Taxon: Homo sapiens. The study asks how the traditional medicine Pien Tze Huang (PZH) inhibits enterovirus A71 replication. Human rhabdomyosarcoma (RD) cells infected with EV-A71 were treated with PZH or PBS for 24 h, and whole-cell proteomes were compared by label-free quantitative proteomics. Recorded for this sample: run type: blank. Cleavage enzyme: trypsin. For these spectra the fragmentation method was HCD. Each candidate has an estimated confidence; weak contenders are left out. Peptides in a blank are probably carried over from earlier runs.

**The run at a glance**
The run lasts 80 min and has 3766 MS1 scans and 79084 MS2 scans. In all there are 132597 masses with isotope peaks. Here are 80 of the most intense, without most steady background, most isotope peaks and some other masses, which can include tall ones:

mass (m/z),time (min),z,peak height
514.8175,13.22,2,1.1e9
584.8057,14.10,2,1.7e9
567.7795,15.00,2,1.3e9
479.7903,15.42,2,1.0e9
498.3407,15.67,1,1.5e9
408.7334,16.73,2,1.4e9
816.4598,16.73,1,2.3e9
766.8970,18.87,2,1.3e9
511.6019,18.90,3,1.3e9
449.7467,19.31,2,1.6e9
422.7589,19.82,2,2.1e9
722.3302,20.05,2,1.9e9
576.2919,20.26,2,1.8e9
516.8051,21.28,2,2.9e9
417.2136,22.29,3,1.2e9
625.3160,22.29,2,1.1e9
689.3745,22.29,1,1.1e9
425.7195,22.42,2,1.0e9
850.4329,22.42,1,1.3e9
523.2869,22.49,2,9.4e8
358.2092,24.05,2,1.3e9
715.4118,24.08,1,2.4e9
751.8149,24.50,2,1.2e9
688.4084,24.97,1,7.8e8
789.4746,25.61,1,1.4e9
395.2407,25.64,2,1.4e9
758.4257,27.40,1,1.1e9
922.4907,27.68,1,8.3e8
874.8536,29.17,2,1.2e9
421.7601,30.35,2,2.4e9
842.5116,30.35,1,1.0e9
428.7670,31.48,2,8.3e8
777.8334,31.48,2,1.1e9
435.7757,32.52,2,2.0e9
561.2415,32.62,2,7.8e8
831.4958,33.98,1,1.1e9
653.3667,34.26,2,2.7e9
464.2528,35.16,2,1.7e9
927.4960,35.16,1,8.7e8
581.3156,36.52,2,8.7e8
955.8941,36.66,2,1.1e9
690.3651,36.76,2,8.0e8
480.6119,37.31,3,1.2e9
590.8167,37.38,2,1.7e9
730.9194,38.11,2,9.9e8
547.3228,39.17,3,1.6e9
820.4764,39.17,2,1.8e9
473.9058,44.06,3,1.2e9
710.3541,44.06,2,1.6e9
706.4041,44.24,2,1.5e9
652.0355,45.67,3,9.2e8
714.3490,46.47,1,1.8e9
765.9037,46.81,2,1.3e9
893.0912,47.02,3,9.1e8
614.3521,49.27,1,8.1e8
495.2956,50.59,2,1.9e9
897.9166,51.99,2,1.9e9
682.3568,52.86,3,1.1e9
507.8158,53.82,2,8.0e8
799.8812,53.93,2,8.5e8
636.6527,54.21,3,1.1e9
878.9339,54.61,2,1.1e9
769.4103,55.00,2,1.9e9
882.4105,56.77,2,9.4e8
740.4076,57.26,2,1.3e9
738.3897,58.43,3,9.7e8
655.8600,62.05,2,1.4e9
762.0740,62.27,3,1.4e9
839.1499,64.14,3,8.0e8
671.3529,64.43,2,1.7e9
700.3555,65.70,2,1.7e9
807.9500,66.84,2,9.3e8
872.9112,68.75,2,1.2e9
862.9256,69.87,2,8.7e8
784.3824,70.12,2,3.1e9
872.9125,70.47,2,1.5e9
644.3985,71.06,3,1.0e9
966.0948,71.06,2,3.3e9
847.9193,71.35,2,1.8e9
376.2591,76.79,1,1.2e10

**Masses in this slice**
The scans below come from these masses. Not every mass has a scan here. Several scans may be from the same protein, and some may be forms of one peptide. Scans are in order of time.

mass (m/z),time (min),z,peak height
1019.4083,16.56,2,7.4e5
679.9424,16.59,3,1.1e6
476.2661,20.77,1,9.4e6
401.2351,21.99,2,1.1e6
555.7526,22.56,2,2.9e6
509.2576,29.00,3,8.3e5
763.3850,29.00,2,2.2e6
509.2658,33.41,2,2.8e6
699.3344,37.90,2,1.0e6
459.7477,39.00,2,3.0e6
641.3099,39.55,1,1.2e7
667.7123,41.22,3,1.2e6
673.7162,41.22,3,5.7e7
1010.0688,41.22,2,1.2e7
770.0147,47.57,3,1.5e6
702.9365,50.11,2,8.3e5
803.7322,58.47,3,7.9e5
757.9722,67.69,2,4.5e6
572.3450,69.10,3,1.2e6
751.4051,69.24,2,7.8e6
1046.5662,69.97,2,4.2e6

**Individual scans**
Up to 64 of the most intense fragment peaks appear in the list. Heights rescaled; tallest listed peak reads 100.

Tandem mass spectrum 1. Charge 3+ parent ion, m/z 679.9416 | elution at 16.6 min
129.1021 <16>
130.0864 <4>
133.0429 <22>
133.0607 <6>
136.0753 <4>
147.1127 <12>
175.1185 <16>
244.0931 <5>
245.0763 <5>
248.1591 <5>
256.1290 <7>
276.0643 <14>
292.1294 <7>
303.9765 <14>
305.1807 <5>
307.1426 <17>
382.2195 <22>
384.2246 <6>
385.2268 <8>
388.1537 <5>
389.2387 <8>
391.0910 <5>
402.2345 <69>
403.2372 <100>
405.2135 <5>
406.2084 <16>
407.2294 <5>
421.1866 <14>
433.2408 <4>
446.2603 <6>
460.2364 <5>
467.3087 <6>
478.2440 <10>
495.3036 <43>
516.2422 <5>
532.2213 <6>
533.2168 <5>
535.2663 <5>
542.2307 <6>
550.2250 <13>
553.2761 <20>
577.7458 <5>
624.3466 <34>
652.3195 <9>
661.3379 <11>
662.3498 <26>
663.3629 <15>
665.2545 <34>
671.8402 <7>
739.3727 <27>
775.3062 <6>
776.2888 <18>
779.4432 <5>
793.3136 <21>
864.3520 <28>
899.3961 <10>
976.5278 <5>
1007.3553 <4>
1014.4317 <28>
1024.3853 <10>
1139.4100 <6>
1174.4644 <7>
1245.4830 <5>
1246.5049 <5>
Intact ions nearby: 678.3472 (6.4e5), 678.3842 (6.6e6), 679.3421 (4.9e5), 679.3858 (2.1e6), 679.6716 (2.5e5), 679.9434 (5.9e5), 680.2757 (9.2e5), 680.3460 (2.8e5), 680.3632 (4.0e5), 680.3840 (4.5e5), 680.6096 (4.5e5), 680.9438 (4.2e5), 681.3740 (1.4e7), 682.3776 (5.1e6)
Assignments:
147.1127: y1
307.1426: y2
421.1866: y3
550.2250: y4
665.2545: y5
793.3136: y6
864.3520: y7
1024.3853: y8
1139.4100: y9
382.2195: b4
495.3036: b5
624.3466: b6
739.3727: b7
899.3961: b8
1014.4317: b9
1174.4644: b10
129.1021: y1-H2O
130.0864: y1-NH3
532.2213: y4-H2O
775.3062: y6-H2O
776.2888: y6-NH3
388.1537: y6-H2O(2+)
1007.3553: y8-NH3
467.3087: a5
244.0931: internal QD
245.0763: internal ED
276.0643: internal DC(cam)
391.0910: internal DC(cam)D
133.0429: immonium C(cam)
Interpretation: RGPALEDC(cam)DC(cam)AQDENC(cam)K
Match probability: 99%

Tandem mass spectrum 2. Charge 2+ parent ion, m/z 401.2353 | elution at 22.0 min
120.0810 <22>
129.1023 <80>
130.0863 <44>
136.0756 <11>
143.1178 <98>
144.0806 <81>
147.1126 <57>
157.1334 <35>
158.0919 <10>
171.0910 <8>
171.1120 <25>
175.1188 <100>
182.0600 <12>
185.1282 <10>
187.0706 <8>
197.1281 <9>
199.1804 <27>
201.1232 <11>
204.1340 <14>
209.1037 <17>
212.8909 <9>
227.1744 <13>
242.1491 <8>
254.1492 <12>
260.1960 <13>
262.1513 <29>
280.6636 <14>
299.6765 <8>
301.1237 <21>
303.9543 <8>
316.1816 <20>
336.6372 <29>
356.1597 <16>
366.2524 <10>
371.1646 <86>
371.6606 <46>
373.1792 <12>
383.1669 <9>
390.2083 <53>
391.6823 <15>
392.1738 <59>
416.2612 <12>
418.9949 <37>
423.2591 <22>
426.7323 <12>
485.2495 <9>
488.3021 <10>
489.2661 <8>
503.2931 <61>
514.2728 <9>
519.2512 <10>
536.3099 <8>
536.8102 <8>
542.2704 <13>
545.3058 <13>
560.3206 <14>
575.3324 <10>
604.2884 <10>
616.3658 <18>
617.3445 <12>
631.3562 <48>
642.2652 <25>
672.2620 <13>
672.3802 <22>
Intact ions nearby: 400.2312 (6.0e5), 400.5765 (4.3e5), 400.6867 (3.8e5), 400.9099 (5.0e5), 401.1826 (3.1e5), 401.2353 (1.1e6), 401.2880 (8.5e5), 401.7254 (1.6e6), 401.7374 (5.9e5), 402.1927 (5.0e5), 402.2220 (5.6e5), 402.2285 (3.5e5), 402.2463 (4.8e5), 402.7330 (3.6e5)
Assignments:
147.1126: y1
260.1960: y2
423.2591: y3
560.3206: y4
280.6636: y4(2+)
631.3562: y5
316.1816: y5(2+)
171.1120: b2
242.1491: b3
542.2704: b5
129.1023: y1-H2O
130.0863: y1-NH3
143.1178: a2
514.2728: a5
485.2495: internal LAHY
136.0756: immonium Y
Interpretation: GLAHYLK
Match probability: 99%

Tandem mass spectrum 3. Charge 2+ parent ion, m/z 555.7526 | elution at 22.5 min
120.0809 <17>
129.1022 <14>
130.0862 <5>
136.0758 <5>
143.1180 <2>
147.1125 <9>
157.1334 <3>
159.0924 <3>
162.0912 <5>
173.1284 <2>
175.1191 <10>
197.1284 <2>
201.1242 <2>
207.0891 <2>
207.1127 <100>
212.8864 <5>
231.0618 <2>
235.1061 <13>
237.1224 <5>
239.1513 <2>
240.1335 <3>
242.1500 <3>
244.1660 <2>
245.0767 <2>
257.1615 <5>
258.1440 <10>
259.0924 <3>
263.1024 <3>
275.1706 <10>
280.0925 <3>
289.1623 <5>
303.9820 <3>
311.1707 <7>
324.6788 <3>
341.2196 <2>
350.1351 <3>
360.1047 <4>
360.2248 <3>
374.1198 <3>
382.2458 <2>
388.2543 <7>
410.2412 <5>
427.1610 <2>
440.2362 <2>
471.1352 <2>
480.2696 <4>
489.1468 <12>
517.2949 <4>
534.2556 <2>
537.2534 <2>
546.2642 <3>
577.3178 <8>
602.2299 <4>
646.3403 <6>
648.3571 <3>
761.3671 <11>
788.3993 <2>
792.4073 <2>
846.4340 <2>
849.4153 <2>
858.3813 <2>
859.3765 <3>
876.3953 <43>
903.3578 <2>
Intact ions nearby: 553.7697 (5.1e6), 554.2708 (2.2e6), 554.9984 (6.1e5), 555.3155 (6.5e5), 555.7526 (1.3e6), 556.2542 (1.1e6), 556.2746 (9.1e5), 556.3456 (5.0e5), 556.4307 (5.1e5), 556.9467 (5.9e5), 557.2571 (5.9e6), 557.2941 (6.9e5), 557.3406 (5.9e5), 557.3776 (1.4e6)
Assignments:
147.1125: y1
275.1706: y2
388.2543: y3
517.2949: y4
646.3403: y5
761.3671: y6
876.3953: y7
235.1061: b2
350.1351: b3
129.1022: y1-H2O
130.0862: y1-NH3
257.1615: y2-H2O
258.1440: y2-NH3
858.3813: y7-H2O
207.1127: a2
231.0618: internal DD
242.1500: internal IQ
245.0767: internal DE
259.0924: internal EE
263.1024: internal FD
360.1047: internal DDE
374.1198: internal DEE
489.1468: internal DDEE
120.0809: immonium F
Interpretation: SFDDEEIQK
Match probability: 99%

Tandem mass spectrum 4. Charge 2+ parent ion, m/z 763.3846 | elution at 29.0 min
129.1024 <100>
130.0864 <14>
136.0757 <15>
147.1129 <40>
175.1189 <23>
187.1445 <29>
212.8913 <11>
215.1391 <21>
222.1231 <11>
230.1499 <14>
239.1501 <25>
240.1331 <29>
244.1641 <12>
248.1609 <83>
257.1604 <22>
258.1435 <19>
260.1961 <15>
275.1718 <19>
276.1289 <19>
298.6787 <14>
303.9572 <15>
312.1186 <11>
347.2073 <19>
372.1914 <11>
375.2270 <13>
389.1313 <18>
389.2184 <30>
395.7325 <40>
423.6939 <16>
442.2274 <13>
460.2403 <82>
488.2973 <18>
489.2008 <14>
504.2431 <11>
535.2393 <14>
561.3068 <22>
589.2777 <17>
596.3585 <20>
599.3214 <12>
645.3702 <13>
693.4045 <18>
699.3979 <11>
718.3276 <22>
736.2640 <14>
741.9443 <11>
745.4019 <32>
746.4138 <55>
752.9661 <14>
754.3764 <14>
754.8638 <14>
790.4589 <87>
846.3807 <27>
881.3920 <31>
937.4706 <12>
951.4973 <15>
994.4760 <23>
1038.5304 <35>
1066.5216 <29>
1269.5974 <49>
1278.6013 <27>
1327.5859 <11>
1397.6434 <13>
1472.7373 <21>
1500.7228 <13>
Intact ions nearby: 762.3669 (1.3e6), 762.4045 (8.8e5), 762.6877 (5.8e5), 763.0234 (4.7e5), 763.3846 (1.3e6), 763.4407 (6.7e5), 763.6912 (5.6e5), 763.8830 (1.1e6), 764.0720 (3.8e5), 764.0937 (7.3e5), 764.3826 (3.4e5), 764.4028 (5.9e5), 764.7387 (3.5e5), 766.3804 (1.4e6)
Assignments:
147.1129: y1
248.1609: y2
460.2403: y4
589.2777: y5
718.3276: y6
881.3920: y7
994.4760: y8
1269.5974: y10
1397.6434: y11
257.1604: b2
645.3702: b5
937.4706: b7
1066.5216: b8
1278.6013: b10
129.1024: y1-H2O
130.0864: y1-NH3
230.1499: y2-H2O
442.2274: y4-H2O
239.1501: b2-H2O
240.1331: b2-NH3
1038.5304: a8
754.3764: parent-H2O(2+)
754.8638: parent-NH3(2+)
389.2184: internal FQL
535.2393: internal LYEE
136.0757: immonium Y
Interpretation: KQFQLYEEPDTK
Match probability: 99%

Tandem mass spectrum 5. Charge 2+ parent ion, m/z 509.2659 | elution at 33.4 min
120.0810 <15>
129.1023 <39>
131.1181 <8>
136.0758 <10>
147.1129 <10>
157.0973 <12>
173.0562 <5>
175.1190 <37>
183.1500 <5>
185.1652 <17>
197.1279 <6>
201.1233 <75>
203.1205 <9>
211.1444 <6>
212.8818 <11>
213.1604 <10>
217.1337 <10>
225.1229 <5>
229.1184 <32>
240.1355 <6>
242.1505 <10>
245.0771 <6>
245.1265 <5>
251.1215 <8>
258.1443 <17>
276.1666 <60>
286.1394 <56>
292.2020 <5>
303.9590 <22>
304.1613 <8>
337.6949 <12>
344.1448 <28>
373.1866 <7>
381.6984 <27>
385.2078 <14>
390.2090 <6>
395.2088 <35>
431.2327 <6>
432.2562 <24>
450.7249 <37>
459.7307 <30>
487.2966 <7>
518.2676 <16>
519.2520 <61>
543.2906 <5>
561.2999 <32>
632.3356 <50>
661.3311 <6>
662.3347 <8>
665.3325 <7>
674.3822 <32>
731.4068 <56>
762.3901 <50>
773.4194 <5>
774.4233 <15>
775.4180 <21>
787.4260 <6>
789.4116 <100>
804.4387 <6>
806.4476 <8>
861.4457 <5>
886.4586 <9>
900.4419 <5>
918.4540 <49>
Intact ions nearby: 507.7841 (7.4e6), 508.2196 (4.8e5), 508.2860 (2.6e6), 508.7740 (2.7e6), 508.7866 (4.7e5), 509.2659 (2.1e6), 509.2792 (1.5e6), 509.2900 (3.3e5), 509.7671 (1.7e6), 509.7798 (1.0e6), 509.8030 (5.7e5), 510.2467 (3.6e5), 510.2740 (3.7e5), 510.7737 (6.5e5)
Assignments:
175.1190: y1
304.1613: y2
432.2562: y3
561.2999: y4
674.3822: y5
337.6949: y5(2+)
789.4116: y6
395.2088: y6(2+)
918.4540: y7
459.7307: y7(2+)
229.1184: b2
344.1448: b3
543.2906: y4-H2O
900.4419: y7-H2O
450.7249: y7-H2O(2+)
201.1233: a2
240.1355: internal EK-H2O
245.0771: internal ED
258.1443: internal EK
Interpretation: VEDLEKER
Match probability: 99%

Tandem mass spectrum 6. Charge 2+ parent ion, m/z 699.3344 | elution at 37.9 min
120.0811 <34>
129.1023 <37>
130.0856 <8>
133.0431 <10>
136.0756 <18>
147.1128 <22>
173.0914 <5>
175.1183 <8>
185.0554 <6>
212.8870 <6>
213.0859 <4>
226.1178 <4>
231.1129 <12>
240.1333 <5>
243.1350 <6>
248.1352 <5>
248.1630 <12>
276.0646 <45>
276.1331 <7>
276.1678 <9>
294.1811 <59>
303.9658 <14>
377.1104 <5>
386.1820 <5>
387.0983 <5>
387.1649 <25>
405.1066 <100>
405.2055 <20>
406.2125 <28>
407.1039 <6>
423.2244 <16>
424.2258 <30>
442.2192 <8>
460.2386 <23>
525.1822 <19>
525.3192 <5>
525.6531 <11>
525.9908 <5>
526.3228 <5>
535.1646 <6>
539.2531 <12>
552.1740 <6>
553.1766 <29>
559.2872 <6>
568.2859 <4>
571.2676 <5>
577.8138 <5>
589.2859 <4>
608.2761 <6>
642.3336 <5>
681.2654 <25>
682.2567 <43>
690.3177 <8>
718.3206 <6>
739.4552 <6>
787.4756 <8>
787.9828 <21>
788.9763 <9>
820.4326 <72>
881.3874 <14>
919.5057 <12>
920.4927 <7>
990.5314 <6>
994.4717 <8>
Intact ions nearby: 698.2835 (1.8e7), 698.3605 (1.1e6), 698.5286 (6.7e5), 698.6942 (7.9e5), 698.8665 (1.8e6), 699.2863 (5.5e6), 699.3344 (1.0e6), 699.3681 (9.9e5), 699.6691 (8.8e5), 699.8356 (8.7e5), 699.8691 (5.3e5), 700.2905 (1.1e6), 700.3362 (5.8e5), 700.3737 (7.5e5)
Relative to scan 4, this peptide measures about 128.10 Da lighter. The peaks in common include that scan's y1, y2, y4, y5, y6, y7 and y8.
Assignments:
147.1128: y1
248.1630: y2
460.2386: y4
589.2859: y5
718.3206: y6
881.3874: y7
994.4717: y8
276.1331: b2
129.1023: y1-H2O
130.0856: y1-NH3
571.2676: y5-H2O
386.1820: b3-H2O
387.1649: b3-NH3
248.1352: a2
690.3177: parent-H2O(2+)
120.0811: immonium F
136.0756: immonium Y
Interpretation: QFQLYEEPDTK
Match probability: 99%

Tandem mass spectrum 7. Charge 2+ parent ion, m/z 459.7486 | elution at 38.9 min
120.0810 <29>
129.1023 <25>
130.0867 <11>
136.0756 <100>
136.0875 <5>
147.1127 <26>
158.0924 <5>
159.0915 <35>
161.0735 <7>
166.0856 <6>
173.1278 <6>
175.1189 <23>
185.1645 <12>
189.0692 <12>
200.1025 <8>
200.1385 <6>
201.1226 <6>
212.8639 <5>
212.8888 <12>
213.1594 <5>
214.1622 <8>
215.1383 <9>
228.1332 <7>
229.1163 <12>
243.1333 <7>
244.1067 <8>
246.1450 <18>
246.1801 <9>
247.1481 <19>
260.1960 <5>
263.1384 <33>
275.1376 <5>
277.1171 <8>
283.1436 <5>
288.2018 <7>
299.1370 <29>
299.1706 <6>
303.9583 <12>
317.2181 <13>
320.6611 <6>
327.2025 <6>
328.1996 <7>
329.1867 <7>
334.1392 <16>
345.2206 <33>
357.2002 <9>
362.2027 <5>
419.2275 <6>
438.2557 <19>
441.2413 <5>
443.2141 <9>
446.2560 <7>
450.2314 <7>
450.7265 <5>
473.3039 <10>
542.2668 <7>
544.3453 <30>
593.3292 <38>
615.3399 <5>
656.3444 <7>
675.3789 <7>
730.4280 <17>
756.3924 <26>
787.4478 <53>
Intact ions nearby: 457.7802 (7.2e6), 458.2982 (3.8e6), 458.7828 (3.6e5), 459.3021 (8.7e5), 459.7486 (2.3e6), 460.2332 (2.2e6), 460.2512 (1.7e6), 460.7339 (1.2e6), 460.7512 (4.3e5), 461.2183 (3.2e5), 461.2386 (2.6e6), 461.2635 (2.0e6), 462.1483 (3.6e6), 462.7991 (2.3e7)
Assignments:
147.1127: y1
246.1801: y2
473.3039: y4
544.3453: y5
730.4280: y6
787.4478: y7
189.0692: b2
129.1023: y1-H2O
130.0867: y1-NH3
357.2002: y6-NH3(2+)
161.0735: a2
299.1706: internal AQV
327.2025: internal QVV
159.0915: immonium W
Interpretation: MGWAQVVK
Match probability: 99%

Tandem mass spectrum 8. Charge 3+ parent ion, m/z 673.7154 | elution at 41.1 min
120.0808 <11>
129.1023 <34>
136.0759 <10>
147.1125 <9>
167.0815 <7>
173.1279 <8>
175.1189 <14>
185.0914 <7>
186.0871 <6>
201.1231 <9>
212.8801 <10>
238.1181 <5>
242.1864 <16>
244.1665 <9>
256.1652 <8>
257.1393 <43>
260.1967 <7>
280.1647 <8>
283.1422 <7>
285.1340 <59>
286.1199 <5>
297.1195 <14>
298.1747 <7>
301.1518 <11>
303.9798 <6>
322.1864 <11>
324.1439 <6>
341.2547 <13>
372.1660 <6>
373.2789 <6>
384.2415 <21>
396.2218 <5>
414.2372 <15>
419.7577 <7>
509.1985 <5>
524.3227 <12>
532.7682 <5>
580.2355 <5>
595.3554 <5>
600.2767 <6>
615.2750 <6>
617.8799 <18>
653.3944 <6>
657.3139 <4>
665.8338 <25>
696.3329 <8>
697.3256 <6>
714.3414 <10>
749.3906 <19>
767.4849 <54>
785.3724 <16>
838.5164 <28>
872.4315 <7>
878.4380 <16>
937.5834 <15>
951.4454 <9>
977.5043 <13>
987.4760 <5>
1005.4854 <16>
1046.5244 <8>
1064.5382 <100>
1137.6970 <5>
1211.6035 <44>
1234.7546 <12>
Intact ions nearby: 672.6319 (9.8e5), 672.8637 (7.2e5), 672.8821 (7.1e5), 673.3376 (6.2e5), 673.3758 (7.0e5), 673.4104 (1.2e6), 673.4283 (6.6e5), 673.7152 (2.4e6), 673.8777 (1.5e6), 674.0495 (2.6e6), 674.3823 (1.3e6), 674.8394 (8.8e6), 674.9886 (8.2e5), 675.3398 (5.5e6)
Assignments:
147.1125: y1
244.1665: y2
767.4849: y7
384.2415: y7(2+)
838.5164: y8
419.7577: y8(2+)
937.5834: y9
1137.6970: y11
1234.7546: y12
617.8799: y12(2+)
653.3944: y13(2+)
186.0871: b2
615.2750: b6
714.3414: b7
785.3724: b8
129.1023: y1-H2O
297.1195: b3-NH3
696.3329: b7-H2O
697.3256: b7-NH3
951.4454: b10-H2O
1064.5382: b11-H2O
280.1647: internal PSL-H2O
298.1747: internal PSL
396.2218: internal PALN
524.3227: internal PALNK
Interpretation: QGQETAVAPSLVAPALNKPK
Match probability: 99%

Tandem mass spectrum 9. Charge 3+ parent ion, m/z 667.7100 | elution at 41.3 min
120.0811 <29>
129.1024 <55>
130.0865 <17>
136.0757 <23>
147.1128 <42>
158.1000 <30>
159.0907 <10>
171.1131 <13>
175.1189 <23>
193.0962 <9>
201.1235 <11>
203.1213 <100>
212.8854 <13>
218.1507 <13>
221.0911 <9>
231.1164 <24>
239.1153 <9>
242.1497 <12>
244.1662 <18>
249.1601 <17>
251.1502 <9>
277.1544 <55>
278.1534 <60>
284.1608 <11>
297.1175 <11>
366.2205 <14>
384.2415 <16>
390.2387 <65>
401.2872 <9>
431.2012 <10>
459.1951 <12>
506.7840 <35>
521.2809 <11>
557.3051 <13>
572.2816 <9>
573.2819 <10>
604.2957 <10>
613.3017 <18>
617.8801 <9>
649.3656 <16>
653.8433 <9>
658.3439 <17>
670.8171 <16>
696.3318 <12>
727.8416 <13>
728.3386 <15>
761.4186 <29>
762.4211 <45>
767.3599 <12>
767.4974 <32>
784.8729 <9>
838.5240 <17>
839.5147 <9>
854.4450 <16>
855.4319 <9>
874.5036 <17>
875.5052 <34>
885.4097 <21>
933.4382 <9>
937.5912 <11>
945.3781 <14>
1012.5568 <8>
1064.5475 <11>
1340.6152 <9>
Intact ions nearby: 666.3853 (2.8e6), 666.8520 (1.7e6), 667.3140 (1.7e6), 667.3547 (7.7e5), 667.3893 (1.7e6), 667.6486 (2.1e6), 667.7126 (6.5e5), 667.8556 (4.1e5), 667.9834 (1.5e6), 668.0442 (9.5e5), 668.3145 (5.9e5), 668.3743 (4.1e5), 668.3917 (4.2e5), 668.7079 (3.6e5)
Assignments:
147.1128: y1
244.1662: y2
384.2415: y7(2+)
838.5240: y8
937.5912: y9
617.8801: y12(2+)
696.3318: b7
767.3599: b8
1064.5475: b11
129.1024: y1-H2O
130.0865: y1-NH3
297.1175: b3-NH3
933.4382: b10-H2O
Interpretation: QGQET(-h2o)AVAPSLVAPALNKPK
Match probability: 20%
Other contenders: QGQE(-h2o)TAVAPSLVAPALNKPK (15%)

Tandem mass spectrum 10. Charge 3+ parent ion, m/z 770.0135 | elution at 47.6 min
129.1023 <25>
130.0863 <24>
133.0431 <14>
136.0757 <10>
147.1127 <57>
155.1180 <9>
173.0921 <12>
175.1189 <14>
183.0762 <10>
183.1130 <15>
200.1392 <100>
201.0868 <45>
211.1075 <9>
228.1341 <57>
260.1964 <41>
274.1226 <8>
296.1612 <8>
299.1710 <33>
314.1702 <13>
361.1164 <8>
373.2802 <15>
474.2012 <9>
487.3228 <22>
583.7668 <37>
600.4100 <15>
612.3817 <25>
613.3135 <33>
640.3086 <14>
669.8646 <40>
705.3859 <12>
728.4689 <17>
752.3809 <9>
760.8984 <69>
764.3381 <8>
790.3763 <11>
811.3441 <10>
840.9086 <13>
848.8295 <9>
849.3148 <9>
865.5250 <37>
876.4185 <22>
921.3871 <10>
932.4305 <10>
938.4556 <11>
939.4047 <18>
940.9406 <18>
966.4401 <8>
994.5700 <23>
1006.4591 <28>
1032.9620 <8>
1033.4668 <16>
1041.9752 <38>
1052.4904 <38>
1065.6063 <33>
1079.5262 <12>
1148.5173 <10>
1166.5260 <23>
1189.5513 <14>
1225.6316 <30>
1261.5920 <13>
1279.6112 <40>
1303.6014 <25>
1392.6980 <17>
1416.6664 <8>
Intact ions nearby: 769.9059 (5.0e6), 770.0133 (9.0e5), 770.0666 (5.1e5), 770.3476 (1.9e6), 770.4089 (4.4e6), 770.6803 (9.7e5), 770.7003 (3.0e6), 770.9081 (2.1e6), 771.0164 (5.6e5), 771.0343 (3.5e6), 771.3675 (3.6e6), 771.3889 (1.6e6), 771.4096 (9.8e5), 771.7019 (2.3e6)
Assignments:
175.1189: y1
612.3817: y5
228.1341: b2
211.1075: b2-NH3
200.1392: a2
764.3381: parent-NH3(3+)
133.0431: immonium C(cam)
Interpretation: NIELIC(cam)QENEGENDPVLQR + a calcium ion in place of two protons (+37.947 Da) (site open)
Match probability: 25%

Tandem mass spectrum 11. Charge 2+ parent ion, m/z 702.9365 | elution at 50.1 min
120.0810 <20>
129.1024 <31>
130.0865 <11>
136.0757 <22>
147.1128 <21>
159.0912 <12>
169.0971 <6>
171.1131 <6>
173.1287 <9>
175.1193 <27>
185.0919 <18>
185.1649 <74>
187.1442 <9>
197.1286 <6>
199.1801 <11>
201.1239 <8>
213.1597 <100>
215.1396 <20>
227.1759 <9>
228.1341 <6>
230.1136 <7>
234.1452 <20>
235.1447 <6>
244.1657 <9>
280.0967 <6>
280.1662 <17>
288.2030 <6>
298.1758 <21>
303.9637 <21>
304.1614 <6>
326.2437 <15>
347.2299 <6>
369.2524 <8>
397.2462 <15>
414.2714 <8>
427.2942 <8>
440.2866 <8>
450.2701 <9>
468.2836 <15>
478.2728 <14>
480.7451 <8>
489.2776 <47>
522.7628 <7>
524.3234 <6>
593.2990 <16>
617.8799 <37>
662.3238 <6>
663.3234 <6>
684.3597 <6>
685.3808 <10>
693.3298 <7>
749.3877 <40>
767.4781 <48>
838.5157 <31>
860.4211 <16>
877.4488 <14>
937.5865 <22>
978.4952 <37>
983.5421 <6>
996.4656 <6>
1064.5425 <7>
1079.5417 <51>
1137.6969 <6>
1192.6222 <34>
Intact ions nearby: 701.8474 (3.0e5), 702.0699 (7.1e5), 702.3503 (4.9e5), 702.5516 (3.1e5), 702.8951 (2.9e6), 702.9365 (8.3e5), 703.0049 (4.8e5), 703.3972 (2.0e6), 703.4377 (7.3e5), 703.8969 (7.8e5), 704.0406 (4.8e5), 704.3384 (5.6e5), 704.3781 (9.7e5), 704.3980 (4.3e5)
Compared with scan 8, this peptide measures about 614.27 Da lighter. The peaks in common include scan 8's y1, y2, y7, y8, y9, y11 and y12(2+).
Assignments:
147.1128: y1
244.1657: y2
767.4781: y7
838.5157: y8
937.5865: y9
1137.6969: y11
617.8799: y12(2+)
171.1131: b2
468.2836: b5
129.1024: y1-H2O
130.0865: y1-NH3
450.2701: b5-H2O
440.2866: a5
Interpretation: VAPSLVAPALNKPK
Match probability: 99%

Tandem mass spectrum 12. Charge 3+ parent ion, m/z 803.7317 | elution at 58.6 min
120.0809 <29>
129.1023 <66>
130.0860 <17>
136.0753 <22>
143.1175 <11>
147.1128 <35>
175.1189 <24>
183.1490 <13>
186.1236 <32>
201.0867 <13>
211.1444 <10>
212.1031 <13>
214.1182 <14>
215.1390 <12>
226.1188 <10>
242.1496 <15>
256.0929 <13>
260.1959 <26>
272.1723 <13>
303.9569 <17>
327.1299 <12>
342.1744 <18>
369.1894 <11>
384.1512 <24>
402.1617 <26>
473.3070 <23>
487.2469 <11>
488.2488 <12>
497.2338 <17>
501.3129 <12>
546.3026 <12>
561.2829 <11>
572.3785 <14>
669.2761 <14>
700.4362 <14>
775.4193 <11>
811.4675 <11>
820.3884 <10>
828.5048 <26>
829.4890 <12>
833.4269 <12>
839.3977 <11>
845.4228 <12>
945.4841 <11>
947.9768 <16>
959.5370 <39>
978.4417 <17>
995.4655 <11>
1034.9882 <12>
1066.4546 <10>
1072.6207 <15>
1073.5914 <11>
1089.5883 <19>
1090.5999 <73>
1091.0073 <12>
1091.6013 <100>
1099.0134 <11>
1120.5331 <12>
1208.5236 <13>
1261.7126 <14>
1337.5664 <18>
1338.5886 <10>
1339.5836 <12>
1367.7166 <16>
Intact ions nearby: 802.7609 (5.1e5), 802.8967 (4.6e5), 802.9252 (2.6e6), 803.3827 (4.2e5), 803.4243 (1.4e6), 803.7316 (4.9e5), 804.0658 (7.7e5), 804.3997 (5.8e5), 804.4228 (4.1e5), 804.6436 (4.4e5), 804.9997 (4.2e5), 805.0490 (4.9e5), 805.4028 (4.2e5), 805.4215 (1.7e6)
Assignments:
147.1128: y1
260.1959: y2
473.3070: y4
572.3785: y5
700.4362: y6
828.5048: y7
959.5370: y8
1072.6207: y9
1066.4546: b11
1208.5236: b13
1337.5664: b14
669.2761: b14(2+)
129.1023: y1-H2O
130.0860: y1-NH3
811.4675: y7-NH3
226.1188: b2-NH3
214.1182: internal GVG
Interpretation: KNPGVGN(-nh3)GDDEAAELMQQVNVLK
Match probability: 30%
Other contenders: KN(-nh3)PGVGNGDDEAAELMQQVNVLK (20%)

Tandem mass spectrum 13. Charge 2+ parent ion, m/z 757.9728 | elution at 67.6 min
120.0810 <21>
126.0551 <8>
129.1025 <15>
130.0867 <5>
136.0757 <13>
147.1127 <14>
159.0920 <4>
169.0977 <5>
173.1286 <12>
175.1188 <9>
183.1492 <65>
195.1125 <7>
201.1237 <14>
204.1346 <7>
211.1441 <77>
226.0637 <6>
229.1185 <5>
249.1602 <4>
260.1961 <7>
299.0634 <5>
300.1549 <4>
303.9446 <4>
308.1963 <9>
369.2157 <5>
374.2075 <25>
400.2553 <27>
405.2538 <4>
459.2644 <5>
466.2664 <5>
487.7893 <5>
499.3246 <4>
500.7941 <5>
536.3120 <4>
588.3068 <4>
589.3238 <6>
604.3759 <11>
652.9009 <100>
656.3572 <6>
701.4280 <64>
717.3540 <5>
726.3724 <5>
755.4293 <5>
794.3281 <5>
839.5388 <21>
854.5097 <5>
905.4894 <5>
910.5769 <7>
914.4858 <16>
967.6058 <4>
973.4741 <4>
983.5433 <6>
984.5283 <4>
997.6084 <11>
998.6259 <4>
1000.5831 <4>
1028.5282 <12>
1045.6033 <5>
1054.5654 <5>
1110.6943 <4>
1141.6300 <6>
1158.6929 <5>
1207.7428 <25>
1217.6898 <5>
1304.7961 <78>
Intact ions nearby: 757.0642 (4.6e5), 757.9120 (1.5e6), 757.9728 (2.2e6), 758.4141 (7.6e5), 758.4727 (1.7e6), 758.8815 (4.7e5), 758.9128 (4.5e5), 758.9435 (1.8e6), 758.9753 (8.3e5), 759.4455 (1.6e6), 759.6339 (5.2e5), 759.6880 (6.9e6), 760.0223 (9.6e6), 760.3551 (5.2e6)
Assignments:
147.1127: y1
260.1961: y2
839.5388: y9
910.5769: y10
997.6084: y11
1110.6943: y12
1207.7428: y13
604.3759: y13(2+)
1304.7961: y14
652.9009: y14(2+)
701.4280: y15(2+)
211.1441: b2
308.1963: b3
405.2538: b4
1000.5831: b11
129.1025: y1-H2O
130.0867: y1-NH3
854.5097: b9-H2O
183.1492: a2
169.0977: internal AP
173.1286: internal LS-CO
195.1125: internal PP
201.1237: internal LS
369.2157: internal PLSA
466.2664: internal PPLSA
Interpretation: LPPPLSAPVAGLAALK
Match probability: 99%
Probable co-eluting peptide: RTPMGIVLDALEQQEEGINR (3+), giving y1 175.1188, y5 588.3068, b6 656.3572, y6 717.3540, b7 755.4293, y8 973.4741

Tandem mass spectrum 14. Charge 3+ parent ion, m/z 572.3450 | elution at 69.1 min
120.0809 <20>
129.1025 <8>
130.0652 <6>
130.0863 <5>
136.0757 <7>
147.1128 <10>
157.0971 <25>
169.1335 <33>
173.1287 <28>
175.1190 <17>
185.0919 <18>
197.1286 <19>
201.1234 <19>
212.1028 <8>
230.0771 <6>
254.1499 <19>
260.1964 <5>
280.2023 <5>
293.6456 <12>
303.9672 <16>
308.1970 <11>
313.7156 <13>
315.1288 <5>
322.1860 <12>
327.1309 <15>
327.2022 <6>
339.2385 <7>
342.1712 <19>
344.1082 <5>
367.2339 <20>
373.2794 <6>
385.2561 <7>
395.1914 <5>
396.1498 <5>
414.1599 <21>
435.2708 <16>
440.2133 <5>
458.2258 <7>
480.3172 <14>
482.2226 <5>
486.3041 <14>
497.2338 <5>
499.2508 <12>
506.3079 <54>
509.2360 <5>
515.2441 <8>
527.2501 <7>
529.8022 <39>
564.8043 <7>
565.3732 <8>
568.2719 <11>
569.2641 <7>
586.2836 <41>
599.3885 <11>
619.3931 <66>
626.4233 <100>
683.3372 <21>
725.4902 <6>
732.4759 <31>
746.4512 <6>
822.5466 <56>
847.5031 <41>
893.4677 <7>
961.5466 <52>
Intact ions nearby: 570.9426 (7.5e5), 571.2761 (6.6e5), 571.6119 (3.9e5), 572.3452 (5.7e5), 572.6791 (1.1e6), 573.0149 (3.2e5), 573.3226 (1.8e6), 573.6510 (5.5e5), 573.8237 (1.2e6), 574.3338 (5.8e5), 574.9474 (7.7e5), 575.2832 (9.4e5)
Assignments:
147.1128: y1
260.1964: y2
373.2794: y3
626.4233: y6
313.7156: y6(2+)
725.4902: y7
822.5466: y8
565.3732: y11(2+)
201.1234: b2
515.2441: b5
586.2836: b6
683.3372: b7
893.4677: b9
129.1025: y1-H2O
130.0863: y1-NH3
254.1499: b3-H2O
497.2338: b5-H2O
568.2719: b6-H2O
569.2641: b6-NH3
173.1287: a2
308.1970: internal PPL
315.1288: internal AQD
367.2339: internal PGVL
480.3172: internal PGVLL
Interpretation: SLAQDAPPLPVPGVLLK
Match probability: 99%
Probable co-eluting peptide: SPNDLLALFR (2+), giving y1 175.1190, b2 185.0919, y2 322.1860, b4 414.1599, y3 435.2708, y4 506.3079, y5 619.3931, y6 732.4759, y7 847.5031, y8 961.5466

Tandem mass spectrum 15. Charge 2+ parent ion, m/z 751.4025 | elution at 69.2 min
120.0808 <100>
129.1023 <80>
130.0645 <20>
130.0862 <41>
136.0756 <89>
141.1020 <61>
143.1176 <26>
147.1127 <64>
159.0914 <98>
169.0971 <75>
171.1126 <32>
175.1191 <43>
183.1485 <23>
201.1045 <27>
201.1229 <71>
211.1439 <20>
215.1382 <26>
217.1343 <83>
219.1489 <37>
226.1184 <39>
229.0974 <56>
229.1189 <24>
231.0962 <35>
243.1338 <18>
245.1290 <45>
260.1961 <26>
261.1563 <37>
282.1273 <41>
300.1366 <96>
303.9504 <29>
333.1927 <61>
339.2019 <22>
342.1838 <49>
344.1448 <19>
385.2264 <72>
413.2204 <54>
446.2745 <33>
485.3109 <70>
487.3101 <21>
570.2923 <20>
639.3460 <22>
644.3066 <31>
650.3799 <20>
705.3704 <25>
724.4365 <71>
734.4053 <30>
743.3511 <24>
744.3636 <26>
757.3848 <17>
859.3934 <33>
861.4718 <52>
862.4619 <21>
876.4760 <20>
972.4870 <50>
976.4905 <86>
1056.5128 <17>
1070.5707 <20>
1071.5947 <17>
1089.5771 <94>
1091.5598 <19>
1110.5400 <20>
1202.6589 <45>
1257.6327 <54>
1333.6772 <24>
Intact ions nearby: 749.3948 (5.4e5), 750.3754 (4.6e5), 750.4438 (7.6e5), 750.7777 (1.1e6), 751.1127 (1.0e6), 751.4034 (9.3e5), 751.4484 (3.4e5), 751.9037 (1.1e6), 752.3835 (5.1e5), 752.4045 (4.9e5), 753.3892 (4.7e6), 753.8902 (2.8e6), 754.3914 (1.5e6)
Assignments:
147.1127: y1
333.1927: y2
446.2745: y3
705.3704: y5
861.4718: y7
976.4905: y8
1089.5771: y9
1202.6589: y10
169.0971: b2
300.1366: b3
413.2204: b4
1056.5128: b10
129.1023: y1-H2O
130.0862: y1-NH3
282.1273: b3-H2O
141.1020: a2
385.2264: a4
342.1838: internal PMI
570.2923: internal PMILN(deam)
159.0914: immonium W
Interpretation: APMILN(deam)GVC(cam)VIWK
Match probability: 98%

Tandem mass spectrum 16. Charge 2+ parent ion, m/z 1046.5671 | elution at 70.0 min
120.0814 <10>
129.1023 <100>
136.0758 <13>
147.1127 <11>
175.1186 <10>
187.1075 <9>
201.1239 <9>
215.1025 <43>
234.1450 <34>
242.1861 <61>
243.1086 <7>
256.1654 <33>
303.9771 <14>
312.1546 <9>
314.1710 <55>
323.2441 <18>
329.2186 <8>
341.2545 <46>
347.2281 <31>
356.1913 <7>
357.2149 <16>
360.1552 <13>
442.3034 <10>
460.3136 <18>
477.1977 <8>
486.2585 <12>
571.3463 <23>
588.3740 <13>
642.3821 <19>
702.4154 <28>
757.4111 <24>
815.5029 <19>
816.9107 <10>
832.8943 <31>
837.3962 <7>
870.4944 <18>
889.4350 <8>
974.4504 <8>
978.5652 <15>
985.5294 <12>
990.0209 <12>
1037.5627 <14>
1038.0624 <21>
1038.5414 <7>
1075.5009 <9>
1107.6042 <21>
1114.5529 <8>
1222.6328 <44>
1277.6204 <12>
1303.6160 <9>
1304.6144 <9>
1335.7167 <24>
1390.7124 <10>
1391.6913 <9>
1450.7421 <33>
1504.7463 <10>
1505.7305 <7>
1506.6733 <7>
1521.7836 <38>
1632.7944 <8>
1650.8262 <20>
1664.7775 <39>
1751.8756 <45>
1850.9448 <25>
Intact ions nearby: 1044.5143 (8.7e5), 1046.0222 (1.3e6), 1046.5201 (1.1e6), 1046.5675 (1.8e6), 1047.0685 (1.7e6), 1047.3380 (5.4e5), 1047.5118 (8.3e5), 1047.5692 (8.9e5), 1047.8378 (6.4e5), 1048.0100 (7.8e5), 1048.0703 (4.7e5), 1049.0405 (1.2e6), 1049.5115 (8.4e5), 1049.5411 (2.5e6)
Assignments:
147.1127: y1
234.1450: y2
347.2281: y3
1850.9448: y18
242.1861: b2
129.1023: y1-H2O
329.2186: y3-H2O
1037.5627: parent-H2O(2+)
120.0814: immonium F
1038.0624: parent-H2O(2+)+i
Interpretation: KLN(-nh3)FSISPPTFVSGVGMLSK
Match probability: 30%
Other contenders: VRVYEFRC(cam)SNAIHLLSK (25%)

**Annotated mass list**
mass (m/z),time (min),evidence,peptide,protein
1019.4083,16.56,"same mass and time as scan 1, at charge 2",RGPALEDC(cam)DC(cam)AQDENC(cam)K,GAS1
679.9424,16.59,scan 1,RGPALEDC(cam)DC(cam)AQDENC(cam)K,GAS1
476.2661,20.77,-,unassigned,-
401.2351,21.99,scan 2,GLAHYLK,TCEAL4
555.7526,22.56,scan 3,SFDDEEIQK,AKAP8
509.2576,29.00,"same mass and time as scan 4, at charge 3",KQFQLYEEPDTK,AKAP8
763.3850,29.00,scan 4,KQFQLYEEPDTK,AKAP8
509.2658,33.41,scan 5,VEDLEKER,MAPRE1 (or a close relative)
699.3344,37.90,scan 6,QFQLYEEPDTK,AKAP8
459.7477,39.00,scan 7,MGWAQVVK,ZCCHC3
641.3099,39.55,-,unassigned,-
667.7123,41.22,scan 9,QGQET(-h2o)AVAPSLVAPALNKPK (only a guess),"MAPRE1, if the peptide is right"
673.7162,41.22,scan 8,QGQETAVAPSLVAPALNKPK,MAPRE1
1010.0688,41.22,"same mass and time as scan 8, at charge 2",QGQETAVAPSLVAPALNKPK,MAPRE1
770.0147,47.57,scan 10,"NIELIC(cam)QENEGENDPVLQR plus a calcium ion in place of two protons (+37.947 Da), site not determined (only a guess)","MAPRE1, if the peptide is right"
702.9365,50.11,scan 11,VAPSLVAPALNKPK,MAPRE1
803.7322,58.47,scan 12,KNPGVGN(-nh3)GDDEAAELMQQVNVLK (only a guess),"MAPRE1, if the peptide is right"
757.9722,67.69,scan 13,LPPPLSAPVAGLAALK,CBX2
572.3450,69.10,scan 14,SLAQDAPPLPVPGVLLK,CTAG1A
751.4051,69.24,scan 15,APMILN(deam)GVC(cam)VIWK,CBFB
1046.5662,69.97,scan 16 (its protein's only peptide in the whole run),KLN(-nh3)FSISPPTFVSGVGMLSK (only a guess),"CRYBG3, if the peptide is right (rests on one peptide)"

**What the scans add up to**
- Scans 3, 4 and 6: 3 peptides of A-kinase anchor protein 8 (AKAP8, O43823). These scans cover residues 306-317 and 399-407 of its 692 residues.
- Scans 5, 8 and 11: 3 peptides of Microtubule-associated protein RP/EB family member 1 (MAPRE1, Q15691). These scans cover residues 131-150 and 207-214 of its 268 residues. 1 of the peptides could also come from a close relative. Scans 9, 10 and 12 may belong here too.